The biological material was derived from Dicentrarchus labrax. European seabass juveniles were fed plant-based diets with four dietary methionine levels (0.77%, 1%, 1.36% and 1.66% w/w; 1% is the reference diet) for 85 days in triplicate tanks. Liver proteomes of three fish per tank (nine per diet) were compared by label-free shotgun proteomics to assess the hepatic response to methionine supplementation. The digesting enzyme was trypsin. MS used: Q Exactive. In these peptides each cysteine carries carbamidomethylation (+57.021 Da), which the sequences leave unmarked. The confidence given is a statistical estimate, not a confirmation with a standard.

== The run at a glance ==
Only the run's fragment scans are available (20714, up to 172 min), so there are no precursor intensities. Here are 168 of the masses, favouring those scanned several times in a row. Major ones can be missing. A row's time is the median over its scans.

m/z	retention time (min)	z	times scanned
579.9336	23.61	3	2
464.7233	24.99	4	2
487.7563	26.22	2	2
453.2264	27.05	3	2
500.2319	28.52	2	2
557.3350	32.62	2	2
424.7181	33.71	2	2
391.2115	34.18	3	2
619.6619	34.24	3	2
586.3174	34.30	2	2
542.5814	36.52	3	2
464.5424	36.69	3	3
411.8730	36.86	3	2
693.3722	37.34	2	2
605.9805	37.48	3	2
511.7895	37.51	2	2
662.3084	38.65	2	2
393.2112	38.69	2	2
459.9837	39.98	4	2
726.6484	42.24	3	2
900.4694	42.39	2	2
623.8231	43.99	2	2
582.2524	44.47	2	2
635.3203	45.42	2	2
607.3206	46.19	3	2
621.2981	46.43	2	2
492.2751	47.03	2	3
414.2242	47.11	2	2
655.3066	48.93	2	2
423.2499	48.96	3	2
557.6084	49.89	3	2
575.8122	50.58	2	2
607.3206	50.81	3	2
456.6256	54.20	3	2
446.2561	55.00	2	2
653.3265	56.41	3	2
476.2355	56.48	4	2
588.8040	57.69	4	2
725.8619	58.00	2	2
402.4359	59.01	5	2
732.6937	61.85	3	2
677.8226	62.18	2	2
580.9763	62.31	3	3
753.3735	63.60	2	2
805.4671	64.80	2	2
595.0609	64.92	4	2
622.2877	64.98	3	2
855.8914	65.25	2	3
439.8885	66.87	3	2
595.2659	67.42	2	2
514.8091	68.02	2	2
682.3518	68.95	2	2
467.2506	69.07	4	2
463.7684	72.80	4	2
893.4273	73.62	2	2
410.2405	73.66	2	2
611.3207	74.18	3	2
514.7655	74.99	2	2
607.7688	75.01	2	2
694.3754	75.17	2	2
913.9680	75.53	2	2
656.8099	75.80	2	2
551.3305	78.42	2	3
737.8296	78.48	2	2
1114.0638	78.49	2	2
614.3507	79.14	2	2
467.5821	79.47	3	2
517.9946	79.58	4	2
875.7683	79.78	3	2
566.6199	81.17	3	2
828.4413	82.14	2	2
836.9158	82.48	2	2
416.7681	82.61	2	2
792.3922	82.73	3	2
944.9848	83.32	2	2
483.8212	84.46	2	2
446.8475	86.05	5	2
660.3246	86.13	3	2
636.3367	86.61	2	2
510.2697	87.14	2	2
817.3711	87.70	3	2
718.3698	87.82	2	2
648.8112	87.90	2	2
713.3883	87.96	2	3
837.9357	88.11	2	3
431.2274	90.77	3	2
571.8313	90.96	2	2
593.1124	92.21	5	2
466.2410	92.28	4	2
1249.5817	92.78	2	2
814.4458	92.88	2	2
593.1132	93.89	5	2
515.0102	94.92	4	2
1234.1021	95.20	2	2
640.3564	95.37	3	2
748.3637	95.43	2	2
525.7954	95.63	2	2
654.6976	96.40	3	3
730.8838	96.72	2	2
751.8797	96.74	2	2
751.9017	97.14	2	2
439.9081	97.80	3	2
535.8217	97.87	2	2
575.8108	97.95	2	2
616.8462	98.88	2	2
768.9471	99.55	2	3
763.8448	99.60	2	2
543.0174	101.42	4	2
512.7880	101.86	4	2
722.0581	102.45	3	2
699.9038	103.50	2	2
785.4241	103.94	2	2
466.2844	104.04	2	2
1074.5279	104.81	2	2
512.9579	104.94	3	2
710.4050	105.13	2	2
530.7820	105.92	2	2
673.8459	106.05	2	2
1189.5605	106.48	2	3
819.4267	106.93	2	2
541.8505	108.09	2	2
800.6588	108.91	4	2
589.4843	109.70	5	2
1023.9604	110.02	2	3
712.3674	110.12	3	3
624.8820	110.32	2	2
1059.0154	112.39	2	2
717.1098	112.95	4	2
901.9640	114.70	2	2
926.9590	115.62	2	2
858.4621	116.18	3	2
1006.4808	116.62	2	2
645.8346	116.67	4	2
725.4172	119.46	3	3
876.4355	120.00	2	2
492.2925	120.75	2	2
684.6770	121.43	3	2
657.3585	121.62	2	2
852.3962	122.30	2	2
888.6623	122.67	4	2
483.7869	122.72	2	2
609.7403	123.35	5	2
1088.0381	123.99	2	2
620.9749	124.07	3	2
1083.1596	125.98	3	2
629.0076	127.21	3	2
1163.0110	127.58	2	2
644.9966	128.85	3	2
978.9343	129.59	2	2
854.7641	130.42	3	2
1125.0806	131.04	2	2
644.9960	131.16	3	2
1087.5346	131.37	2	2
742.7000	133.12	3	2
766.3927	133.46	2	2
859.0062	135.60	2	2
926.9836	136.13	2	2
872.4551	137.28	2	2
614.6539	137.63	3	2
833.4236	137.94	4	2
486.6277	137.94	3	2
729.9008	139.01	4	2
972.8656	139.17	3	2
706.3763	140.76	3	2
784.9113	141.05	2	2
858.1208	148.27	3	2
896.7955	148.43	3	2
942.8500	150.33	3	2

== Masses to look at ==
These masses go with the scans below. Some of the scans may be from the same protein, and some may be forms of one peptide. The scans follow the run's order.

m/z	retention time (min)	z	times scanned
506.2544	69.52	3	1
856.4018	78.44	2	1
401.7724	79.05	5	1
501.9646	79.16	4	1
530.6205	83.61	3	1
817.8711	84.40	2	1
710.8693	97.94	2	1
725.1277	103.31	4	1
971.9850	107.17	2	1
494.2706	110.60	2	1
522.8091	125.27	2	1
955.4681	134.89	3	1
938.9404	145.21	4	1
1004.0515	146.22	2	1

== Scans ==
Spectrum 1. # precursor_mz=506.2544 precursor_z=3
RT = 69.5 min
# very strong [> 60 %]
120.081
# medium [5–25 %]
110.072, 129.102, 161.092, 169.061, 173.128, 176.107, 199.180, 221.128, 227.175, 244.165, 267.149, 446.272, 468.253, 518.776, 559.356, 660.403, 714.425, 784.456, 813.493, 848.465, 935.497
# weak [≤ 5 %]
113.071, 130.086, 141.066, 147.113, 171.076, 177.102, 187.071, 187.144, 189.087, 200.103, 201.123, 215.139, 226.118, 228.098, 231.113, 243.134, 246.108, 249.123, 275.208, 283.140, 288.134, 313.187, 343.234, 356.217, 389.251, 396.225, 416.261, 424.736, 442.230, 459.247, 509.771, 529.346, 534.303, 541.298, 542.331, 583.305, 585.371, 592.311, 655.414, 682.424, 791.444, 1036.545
Likeliest peptide: EGFFTSGMTLGNKK
Estimated probability: 0.99
From: Profilin (LOC127349888, A0A8C4E2W3)
Identified fragments: {"y1": 147.113, "y2": 275.208, "y3": 389.251, "y4": 446.272, "y5": 559.356, "y6": 660.403, "y7": 791.444, "y7^2+": 396.225, "y8": 848.465, "y8^2+": 424.736, "y9": 935.497, "y9^2+": 468.253, "y10": 1036.545, "y10^2+": 518.776, "y11^2+": 592.311, "b2": 187.071, "y1-H2O": 129.102, "y1-NH3": 130.086, "y5-NH3": 542.331, "y9-H2O^2+": 459.247, "y10-H2O^2+": 509.771, "y11-H2O^2+": 583.305, "b2-H2O": 169.061, "int. TS-CO": 161.092, "int. TS-H2O": 171.076, "int. TL-CO": 187.144, "int. TS": 189.087, "int. TL": 215.139, "int. FT-CO": 221.128, "int. TSG-H2O": 228.098, "int. FT-H2O": 231.113, "int. TSG": 246.108, "int. FT": 249.123, "imm F": 120.081}
Likely also present: LLEIAQVPK, 2+, precursor 505.82. Ions: b2 227.175, y2 244.165, y3 343.234, b3 356.217, y6 655.414, y7 784.456

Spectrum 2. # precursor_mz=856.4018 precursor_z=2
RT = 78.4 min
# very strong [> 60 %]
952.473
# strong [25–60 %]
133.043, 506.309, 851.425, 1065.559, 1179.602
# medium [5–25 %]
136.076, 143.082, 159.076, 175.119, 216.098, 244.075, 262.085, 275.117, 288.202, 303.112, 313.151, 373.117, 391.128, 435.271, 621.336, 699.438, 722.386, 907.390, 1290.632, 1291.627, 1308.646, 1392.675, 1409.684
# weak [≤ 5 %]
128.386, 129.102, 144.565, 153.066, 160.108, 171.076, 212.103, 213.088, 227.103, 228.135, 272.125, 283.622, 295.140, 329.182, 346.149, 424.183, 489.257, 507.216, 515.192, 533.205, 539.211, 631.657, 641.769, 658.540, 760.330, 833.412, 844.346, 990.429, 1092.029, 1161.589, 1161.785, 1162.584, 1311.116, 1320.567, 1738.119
Likeliest peptide: AACTENLTETDAFIR
Estimated probability: 0.99
From: Caspase-6 (LOC127355418, A0A8C4EN58)
Identified fragments: {"y1": 175.119, "y2": 288.202, "y3": 435.271, "y4": 506.309, "y5": 621.336, "y6": 722.386, "y7": 851.425, "y8": 952.473, "y9": 1065.559, "y10": 1179.602, "y11": 1308.646, "y12": 1409.684, "b2": 143.082, "b3": 303.112, "b5": 533.205, "b7": 760.330, "b9": 990.429, "y7-H2O": 833.412, "y10-H2O": 1161.589, "y10-NH3": 1162.584, "y11-H2O": 1290.632, "y11-NH3": 1291.627, "y12-NH3": 1392.675, "b5-H2O": 515.192, "b8-NH3": 844.346, "a3": 275.117, "int. NL": 228.135, "int. CT-H2O": 244.075, "int. CT": 262.085, "int. NLT": 329.182, "int. CTE-H2O": 373.117, "int. CTE": 391.128, "imm C(cam)": 133.043}

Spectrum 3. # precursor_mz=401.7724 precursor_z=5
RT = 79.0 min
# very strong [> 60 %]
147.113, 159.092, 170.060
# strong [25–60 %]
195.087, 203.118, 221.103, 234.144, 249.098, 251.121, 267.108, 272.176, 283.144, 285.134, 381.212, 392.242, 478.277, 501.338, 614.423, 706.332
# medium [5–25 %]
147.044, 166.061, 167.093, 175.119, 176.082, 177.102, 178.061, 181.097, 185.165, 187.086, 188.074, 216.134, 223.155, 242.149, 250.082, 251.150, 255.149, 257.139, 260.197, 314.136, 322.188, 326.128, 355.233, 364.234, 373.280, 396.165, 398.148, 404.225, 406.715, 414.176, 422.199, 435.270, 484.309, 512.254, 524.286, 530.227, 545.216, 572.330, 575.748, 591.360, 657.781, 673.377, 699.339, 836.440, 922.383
Likeliest peptide: FMEHFYCFHGHMFSK
Estimated probability: 0.99
From: Hemopexin (Wap65, A1YTM9)
Identified fragments: {"y1": 147.113, "y2": 234.144, "y3": 381.212, "y4": 512.254, "y6": 706.332, "y7^2+": 422.199, "y9^2+": 575.748, "b4": 545.216, "y2-H2O": 216.134, "a2": 251.121, "int. GHM": 326.128, "int. EHF-H2O": 396.165, "int. MEH": 398.148, "int. EHF": 414.176}
Likely also present: YGFYTHLFR, 3+, precursor 401.87. Ions: y1 175.119, y2 322.188, y3 435.270, y4 572.330, y5 673.377, y6 836.440

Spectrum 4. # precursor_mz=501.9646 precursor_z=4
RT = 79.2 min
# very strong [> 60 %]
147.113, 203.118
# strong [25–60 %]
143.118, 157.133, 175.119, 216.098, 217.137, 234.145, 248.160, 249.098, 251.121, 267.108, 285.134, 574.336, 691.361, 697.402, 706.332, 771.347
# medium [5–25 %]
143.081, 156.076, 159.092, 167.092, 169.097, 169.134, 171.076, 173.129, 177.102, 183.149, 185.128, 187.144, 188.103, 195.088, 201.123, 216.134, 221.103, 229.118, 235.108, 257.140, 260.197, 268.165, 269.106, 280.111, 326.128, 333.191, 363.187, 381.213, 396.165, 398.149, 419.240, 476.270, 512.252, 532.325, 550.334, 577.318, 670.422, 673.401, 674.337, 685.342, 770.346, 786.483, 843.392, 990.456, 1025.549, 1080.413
The same neutral mass as scan 3, at another charge and at about the same time. Recurring here: that scan's y1, y2, y3, y4 and y6.
Likeliest peptide: FMEHFYCFHGHMFSK
Estimated probability: 0.99
From: Hemopexin (Wap65, A1YTM9)
Identified fragments: {"y1": 147.113, "y2": 234.145, "y3": 381.213, "y4": 512.252, "y6": 706.332, "y7": 843.392, "y8": 990.456, "y2-H2O": 216.134, "a2": 251.121}

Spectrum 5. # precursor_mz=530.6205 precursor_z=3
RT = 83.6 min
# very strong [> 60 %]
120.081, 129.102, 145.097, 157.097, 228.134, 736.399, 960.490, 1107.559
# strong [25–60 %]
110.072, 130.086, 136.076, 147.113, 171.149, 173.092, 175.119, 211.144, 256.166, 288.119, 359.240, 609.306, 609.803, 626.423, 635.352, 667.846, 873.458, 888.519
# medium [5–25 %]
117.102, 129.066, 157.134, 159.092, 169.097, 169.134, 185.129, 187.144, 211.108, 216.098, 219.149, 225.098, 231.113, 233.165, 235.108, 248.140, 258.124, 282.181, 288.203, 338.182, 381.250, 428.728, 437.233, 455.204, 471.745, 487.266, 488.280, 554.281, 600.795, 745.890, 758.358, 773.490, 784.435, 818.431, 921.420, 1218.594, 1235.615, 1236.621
Likeliest peptide: VGVVQFSHTFEAIR
Estimated probability: 0.99
From: Collagen alpha-2(VI) chain (LOC127365708, A0A8C4HKA0)
Identified fragments: {"y1": 175.119, "y2": 288.203, "y3": 359.240, "y4": 488.280, "y5": 635.352, "y6": 736.399, "y7": 873.458, "y7^2+": 437.233, "y8": 960.490, "y9": 1107.559, "y9^2+": 554.281, "y10": 1235.615, "y11^2+": 667.846, "y13^2+": 745.890, "b2": 157.097, "b3": 256.166, "y8-H2O^2+": 471.745, "y10-NH3": 1218.594, "y10-H2O^2+": 609.306, "y10-NH3^2+": 609.803, "a2": 129.102, "int. AI-CO": 157.134, "int. AI": 185.129, "int. SH": 225.098, "int. VQ": 228.134, "int. FS": 235.108, "imm H": 110.072, "imm F": 120.081, "y10 iso1": 1236.621}

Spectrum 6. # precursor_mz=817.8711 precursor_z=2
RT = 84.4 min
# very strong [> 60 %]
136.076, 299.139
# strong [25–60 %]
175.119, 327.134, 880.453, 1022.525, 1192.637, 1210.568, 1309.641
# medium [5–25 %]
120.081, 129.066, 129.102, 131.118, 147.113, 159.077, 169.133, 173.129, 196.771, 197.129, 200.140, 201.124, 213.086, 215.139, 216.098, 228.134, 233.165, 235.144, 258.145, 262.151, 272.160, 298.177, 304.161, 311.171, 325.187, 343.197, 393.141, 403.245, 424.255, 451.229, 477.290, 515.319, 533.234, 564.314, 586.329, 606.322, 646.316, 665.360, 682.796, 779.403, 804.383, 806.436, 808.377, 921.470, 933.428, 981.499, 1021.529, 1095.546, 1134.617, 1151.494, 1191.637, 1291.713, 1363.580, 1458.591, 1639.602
Likeliest peptide: SALPDSMESALGGDER
Estimated probability: 0.90
From: E3 ubiquitin-protein ligase (hectd1, A0A8C4H5P9)
Identified fragments: {"y1": 175.119, "y2": 304.161, "y5": 533.234, "y6": 646.316, "y8": 804.383, "y9": 933.428, "y11": 1151.494, "y13": 1363.580, "b2": 159.077, "b3": 272.160}
Likely also present: GALTVGITNTVGSSISR, 2+, precursor 816.95. Ions: b2 129.066, y2 262.151, b4 343.197, y6 606.322, y8 806.436, y10 1021.529, y11 1134.617, y12 1191.637

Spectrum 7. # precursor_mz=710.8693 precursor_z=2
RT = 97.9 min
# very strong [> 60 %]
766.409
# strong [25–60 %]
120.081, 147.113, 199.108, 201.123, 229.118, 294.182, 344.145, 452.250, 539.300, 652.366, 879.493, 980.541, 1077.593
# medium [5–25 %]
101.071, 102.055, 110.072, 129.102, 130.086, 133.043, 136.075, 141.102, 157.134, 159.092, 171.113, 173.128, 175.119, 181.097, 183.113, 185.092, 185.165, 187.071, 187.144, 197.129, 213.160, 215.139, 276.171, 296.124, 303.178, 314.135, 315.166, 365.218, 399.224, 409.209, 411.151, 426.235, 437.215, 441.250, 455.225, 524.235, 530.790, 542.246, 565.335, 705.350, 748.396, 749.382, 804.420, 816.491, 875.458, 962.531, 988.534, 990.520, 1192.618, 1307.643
Likeliest peptide: LDDPTINSLSAFK
Estimated probability: 0.99
From: Collagen alpha-2(VI) chain (LOC127365708, A0A8C4HKA0)
Identified fragments: {"y1": 147.113, "y2": 294.182, "y3": 365.218, "y4": 452.250, "y5": 565.335, "y6": 652.366, "y7": 766.409, "y8": 879.493, "y9": 980.541, "y10": 1077.593, "y10^2+": 539.300, "y11": 1192.618, "y12": 1307.643, "b2": 229.118, "b3": 344.145, "b5": 542.246, "y1-H2O": 129.102, "y1-NH3": 130.086, "y2-H2O": 276.171, "y7-H2O": 748.396, "y7-NH3": 749.382, "y9-H2O": 962.531, "y10-NH3^2+": 530.790, "b5-H2O": 524.235, "a2": 201.123, "int. PT-CO": 171.113, "int. PT-H2O": 181.097, "int. TI-CO": 187.144, "int. TI-H2O": 197.129, "int. PT": 199.108, "int. TI": 215.139, "int. DPT-H2O": 296.124, "int. DPT": 314.135, "int. INS": 315.166, "int. PTIN": 426.235, "imm F": 120.081}

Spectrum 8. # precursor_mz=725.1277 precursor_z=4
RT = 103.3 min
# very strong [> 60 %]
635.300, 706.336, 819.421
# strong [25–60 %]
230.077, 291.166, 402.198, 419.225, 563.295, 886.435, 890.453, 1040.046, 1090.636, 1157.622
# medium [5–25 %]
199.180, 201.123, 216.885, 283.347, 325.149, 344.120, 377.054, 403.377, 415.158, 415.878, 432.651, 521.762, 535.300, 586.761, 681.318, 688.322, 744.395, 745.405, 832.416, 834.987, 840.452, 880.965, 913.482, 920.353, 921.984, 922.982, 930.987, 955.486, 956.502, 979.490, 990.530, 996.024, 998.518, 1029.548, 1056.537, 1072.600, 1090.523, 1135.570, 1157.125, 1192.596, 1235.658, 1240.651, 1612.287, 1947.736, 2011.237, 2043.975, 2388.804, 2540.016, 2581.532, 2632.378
Likeliest peptide: VANDNAPVHALRPGFLSTFALATDQGSK
Estimated probability: 0.90
From: Late endosomal/lysosomal adaptor, MAPK and MTOR activator 3 (lamtor3, A0A8C4HC56)
Identified fragments: {"y3": 291.166, "y4": 419.225, "y6": 635.300, "y7": 706.336, "y8": 819.421, "y9": 890.453, "y19^2+": 990.530, "y22^2+": 1157.125, "b18^2+": 930.987, "b20^2+": 1040.046, "y4-NH3": 402.198, "y7-H2O": 688.322, "b12-H2O": 1240.651, "b18-H2O^2+": 921.984, "int. NDN": 344.120, "int. ANDN": 415.158, "y22^2+ iso1": 1157.622}

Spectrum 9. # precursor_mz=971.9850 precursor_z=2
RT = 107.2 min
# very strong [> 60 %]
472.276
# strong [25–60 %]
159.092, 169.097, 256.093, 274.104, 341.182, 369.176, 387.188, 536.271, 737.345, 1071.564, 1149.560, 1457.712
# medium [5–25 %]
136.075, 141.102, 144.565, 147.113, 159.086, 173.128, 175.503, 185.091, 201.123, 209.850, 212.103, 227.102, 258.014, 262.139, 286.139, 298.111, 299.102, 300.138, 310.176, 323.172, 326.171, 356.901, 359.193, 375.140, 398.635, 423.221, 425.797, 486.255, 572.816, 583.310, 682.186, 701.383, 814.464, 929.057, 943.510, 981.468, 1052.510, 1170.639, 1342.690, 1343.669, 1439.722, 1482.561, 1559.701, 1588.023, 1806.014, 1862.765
Likeliest peptide: ADSLVDGDVGAELTQPLDK
Estimated probability: 0.99
From: ATP-dependent RNA helicase SUPV3L1, mitochondrial (supv3l1, A0A8C4ESR6)
Identified fragments: {"y1": 147.113, "y2": 262.139, "y4": 472.276, "y6": 701.383, "y7": 814.464, "y8": 943.510, "y10": 1071.564, "y11": 1170.639, "y13": 1342.690, "y14": 1457.712, "b3": 274.104, "b4": 387.188, "b5": 486.255, "y5-NH3": 583.310, "b3-H2O": 256.093, "b4-H2O": 369.176, "a4": 359.193, "int. SL-CO": 173.128, "int. SL": 201.123, "int. PLD": 326.171}

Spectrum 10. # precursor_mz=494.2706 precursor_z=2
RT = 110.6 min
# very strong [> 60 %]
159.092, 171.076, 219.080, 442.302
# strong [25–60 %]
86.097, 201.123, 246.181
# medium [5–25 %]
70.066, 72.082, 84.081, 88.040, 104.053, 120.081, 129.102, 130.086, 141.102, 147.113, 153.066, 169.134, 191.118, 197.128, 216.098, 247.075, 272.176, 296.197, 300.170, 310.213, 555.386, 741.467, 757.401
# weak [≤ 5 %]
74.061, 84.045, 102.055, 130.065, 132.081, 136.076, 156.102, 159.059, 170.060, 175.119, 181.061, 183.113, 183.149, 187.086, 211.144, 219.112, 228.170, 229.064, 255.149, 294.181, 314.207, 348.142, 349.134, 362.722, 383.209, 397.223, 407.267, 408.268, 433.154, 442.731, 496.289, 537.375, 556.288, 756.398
Likeliest peptide: DMWLPVVK
Estimated probability: 0.99
From: Abhydrolase domain-containing protein 6 (ABHD6, E6ZGE8)
Identified fragments: {"y1": 147.113, "y2": 246.181, "y4": 442.302, "y5": 555.386, "y6": 741.467, "b2": 247.075, "b3": 433.154, "y1-H2O": 129.102, "y1-NH3": 130.086, "y2-H2O": 228.170, "y6-NH3^2+": 362.722, "b2-H2O": 229.064, "a1": 88.040, "a2": 219.080, "int. PV-CO": 169.134, "int. LP-CO": 183.149, "int. PV": 197.128, "int. LP": 211.144, "int. WL-CO": 272.176, "int. PVV": 296.197, "int. WL": 300.170, "int. LPV": 310.213, "int. WLP": 397.223, "int. WLPV": 496.289, "imm P": 70.066, "imm V": 72.082, "imm K-NH3": 84.081, "imm L/I": 86.097, "imm M": 104.053, "imm W": 159.092}

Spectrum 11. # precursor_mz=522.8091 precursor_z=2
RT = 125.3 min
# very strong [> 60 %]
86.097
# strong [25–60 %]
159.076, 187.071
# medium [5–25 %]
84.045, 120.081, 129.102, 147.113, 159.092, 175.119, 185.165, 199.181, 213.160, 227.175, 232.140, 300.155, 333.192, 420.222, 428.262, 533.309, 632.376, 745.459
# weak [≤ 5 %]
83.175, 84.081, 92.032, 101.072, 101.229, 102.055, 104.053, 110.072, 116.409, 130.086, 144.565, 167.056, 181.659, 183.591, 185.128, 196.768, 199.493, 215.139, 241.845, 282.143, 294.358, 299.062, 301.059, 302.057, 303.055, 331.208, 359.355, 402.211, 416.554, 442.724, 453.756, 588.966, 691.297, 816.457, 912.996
Likeliest peptide: DALLVLSWK
Estimated probability: 0.99
From: dipeptidyl-peptidase IV (LOC127350221, A0A8C4NW34)
Identified fragments: {"y1": 147.113, "y2": 333.192, "y3": 420.222, "y4": 533.309, "y5": 632.376, "y6": 745.459, "b2": 187.071, "b3": 300.155, "y1-H2O": 129.102, "y1-NH3": 130.086, "y3-H2O": 402.211, "b3-H2O": 282.143, "a2": 159.076, "int. AL": 185.128, "int. LV-CO": 185.165, "int. LL-CO": 199.181, "int. LV": 213.160, "int. LL": 227.175, "imm K-NH3": 84.081, "imm L/I": 86.097, "imm W": 159.092}

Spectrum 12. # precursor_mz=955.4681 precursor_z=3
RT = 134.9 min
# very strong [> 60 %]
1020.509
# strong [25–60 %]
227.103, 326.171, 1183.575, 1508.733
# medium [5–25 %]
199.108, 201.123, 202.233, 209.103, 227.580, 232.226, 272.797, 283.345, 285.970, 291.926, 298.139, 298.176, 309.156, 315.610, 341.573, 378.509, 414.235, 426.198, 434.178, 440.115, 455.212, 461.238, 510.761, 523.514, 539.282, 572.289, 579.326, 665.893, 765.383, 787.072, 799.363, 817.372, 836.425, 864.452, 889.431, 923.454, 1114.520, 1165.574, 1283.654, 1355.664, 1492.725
Likeliest peptide: no confident match
Part of the spectrum fits: TVEELMNPEAQLPEVYPSAADLYQR, 3+, precursor 955.13. Ions: b2 201.123, b5 572.289, y4 579.326, y6 765.383, b7 817.372, y7 836.425, y8 923.454, y9 1020.509, y10 1183.575, y13 1508.733

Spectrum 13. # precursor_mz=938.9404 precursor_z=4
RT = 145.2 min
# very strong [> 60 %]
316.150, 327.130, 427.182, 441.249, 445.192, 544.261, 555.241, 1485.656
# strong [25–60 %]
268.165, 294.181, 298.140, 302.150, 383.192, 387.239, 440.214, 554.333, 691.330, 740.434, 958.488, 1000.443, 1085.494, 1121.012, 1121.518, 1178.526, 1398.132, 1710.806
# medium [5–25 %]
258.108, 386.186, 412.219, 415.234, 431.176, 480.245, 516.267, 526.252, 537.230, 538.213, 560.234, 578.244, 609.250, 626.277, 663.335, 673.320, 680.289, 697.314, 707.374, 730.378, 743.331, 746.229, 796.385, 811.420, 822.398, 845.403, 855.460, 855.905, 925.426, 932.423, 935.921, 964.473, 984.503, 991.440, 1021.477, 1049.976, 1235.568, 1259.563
Likeliest peptide: DISEVFPGIPDNLDAAVECPKPECDEDSVIFFK
Estimated probability: 0.99
From: Hemopexin (Wap65, A1YTM9)
Identified fragments: {"y2": 294.181, "y3": 441.249, "y4": 554.333, "y6": 740.434, "y7": 855.460, "y8": 984.503, "y10": 1259.563, "y12": 1485.656, "y12^2+": 743.331, "y14": 1710.806, "y14^2+": 855.905, "y15^2+": 935.921, "y16^2+": 1000.443, "y17^2+": 1049.976, "y18^2+": 1085.494, "y19^2+": 1121.012, "y20^2+": 1178.526, "y24^2+": 1398.132, "y24^3+": 932.423, "y27^3+": 1021.477, "b3": 316.150, "b4": 445.192, "b5": 544.261, "b6": 691.330, "b8": 845.403, "b9": 958.488, "y16-H2O^2+": 991.440, "b3-H2O": 298.140, "b4-H2O": 427.182, "b5-H2O": 526.252, "b6-H2O": 673.320, "a5": 516.267, "a6": 663.335, "int. DAA": 258.108, "int. PGI": 268.165, "int. FPG": 302.150, "int. PDN": 327.130, "int. GIPD": 383.192, "int. CPK": 386.186, "int. FPGI": 415.234, "int. EDSV": 431.176, "int. IPDN": 440.214, "int. PGIPD": 480.245, "int. PDNLD": 555.241, "int. PDNLDA": 626.277, "int. PECDED": 746.229, "y19^2+ iso1": 1121.518}

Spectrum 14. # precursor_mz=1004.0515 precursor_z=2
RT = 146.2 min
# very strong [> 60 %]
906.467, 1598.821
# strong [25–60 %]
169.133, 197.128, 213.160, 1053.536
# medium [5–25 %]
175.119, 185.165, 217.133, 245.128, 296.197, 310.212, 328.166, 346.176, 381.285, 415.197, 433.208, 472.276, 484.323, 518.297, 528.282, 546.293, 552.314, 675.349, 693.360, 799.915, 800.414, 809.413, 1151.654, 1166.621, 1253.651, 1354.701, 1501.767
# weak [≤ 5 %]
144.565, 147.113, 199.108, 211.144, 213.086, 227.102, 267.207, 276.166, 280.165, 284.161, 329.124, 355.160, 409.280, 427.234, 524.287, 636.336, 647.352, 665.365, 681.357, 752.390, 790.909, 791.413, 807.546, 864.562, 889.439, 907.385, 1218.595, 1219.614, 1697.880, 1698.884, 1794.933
Likeliest peptide: VLPVPFTSLFPGAEYITR
Estimated probability: 0.99
From: dipeptidyl-peptidase IV (LOC127350221, A0A8C4NW34)
Identified fragments: {"y1": 175.119, "y2": 276.166, "y4": 552.314, "y5": 681.357, "y6": 752.390, "y7": 809.413, "y8": 906.467, "y9": 1053.536, "y10": 1166.621, "y11": 1253.651, "y12": 1354.701, "y13": 1501.767, "y14": 1598.821, "y14^2+": 799.915, "y15": 1697.880, "y16": 1794.933, "b2": 213.160, "b3": 310.212, "b4": 409.280, "y8-NH3": 889.439, "y14-H2O^2+": 790.909, "a2": 185.165, "a4": 381.285, "int. PV-CO": 169.133, "int. PV": 197.128, "int. LP": 211.144, "int. PF-CO": 217.133, "int. PF": 245.128, "int. PFT-H2O": 328.166, "int. PFT": 346.176, "int. PGAE": 355.160, "int. PFTS": 433.208, "int. PFTSL": 546.293, "int. PFTSLF": 693.360, "y14-H2O^2+ iso1": 791.413, "y14^2+ iso1": 800.414, "y15 iso1": 1698.884}

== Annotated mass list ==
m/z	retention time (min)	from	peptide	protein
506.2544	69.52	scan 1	EGFFTSGMTLGNKK	Profilin (A0A8C4E2W3)
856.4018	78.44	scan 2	AACTENLTETDAFIR	Caspase-6 (A0A8C4EN58)
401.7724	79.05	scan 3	FMEHFYCFHGHMFSK	Wap65
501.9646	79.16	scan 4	FMEHFYCFHGHMFSK	Wap65
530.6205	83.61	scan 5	VGVVQFSHTFEAIR	Collagen alpha-2(VI) chain (A0A8C4HKA0)
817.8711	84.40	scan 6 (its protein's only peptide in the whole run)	SALPDSMESALGGDER	hectd1 (rests on one peptide)
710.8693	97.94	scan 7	LDDPTINSLSAFK	Collagen alpha-2(VI) chain (A0A8C4HKA0)
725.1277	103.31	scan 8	VANDNAPVHALRPGFLSTFALATDQGSK	lamtor3
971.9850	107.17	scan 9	ADSLVDGDVGAELTQPLDK	supv3l1
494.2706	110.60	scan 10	DMWLPVVK	ABHD6
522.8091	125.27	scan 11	DALLVLSWK	dipeptidyl-peptidase IV (A0A8C4NW34)
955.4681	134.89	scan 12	unknown	-
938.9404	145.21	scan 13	DISEVFPGIPDNLDAAVECPKPECDEDSVIFFK	Wap65
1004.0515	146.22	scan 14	VLPVPFTSLFPGAEYITR	dipeptidyl-peptidase IV (A0A8C4NW34)

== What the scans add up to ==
- Scans 3, 4 and 13: 2 peptides of Hemopexin (Wap65, A1YTM9). These scans cover residues 123-155 and 186-200 of its 427 residues.
- Scans 5 and 7: 2 peptides of Collagen alpha-2(VI) chain (LOC127365708, A0A8C4HKA0). These scans cover residues 675-701 of its 1034 residues.
- Scans 11 and 14: 2 peptides of dipeptidyl-peptidase IV (LOC127350221, A0A8C4NW34). These scans cover residues 150-158 and 388-405 of its 919 residues.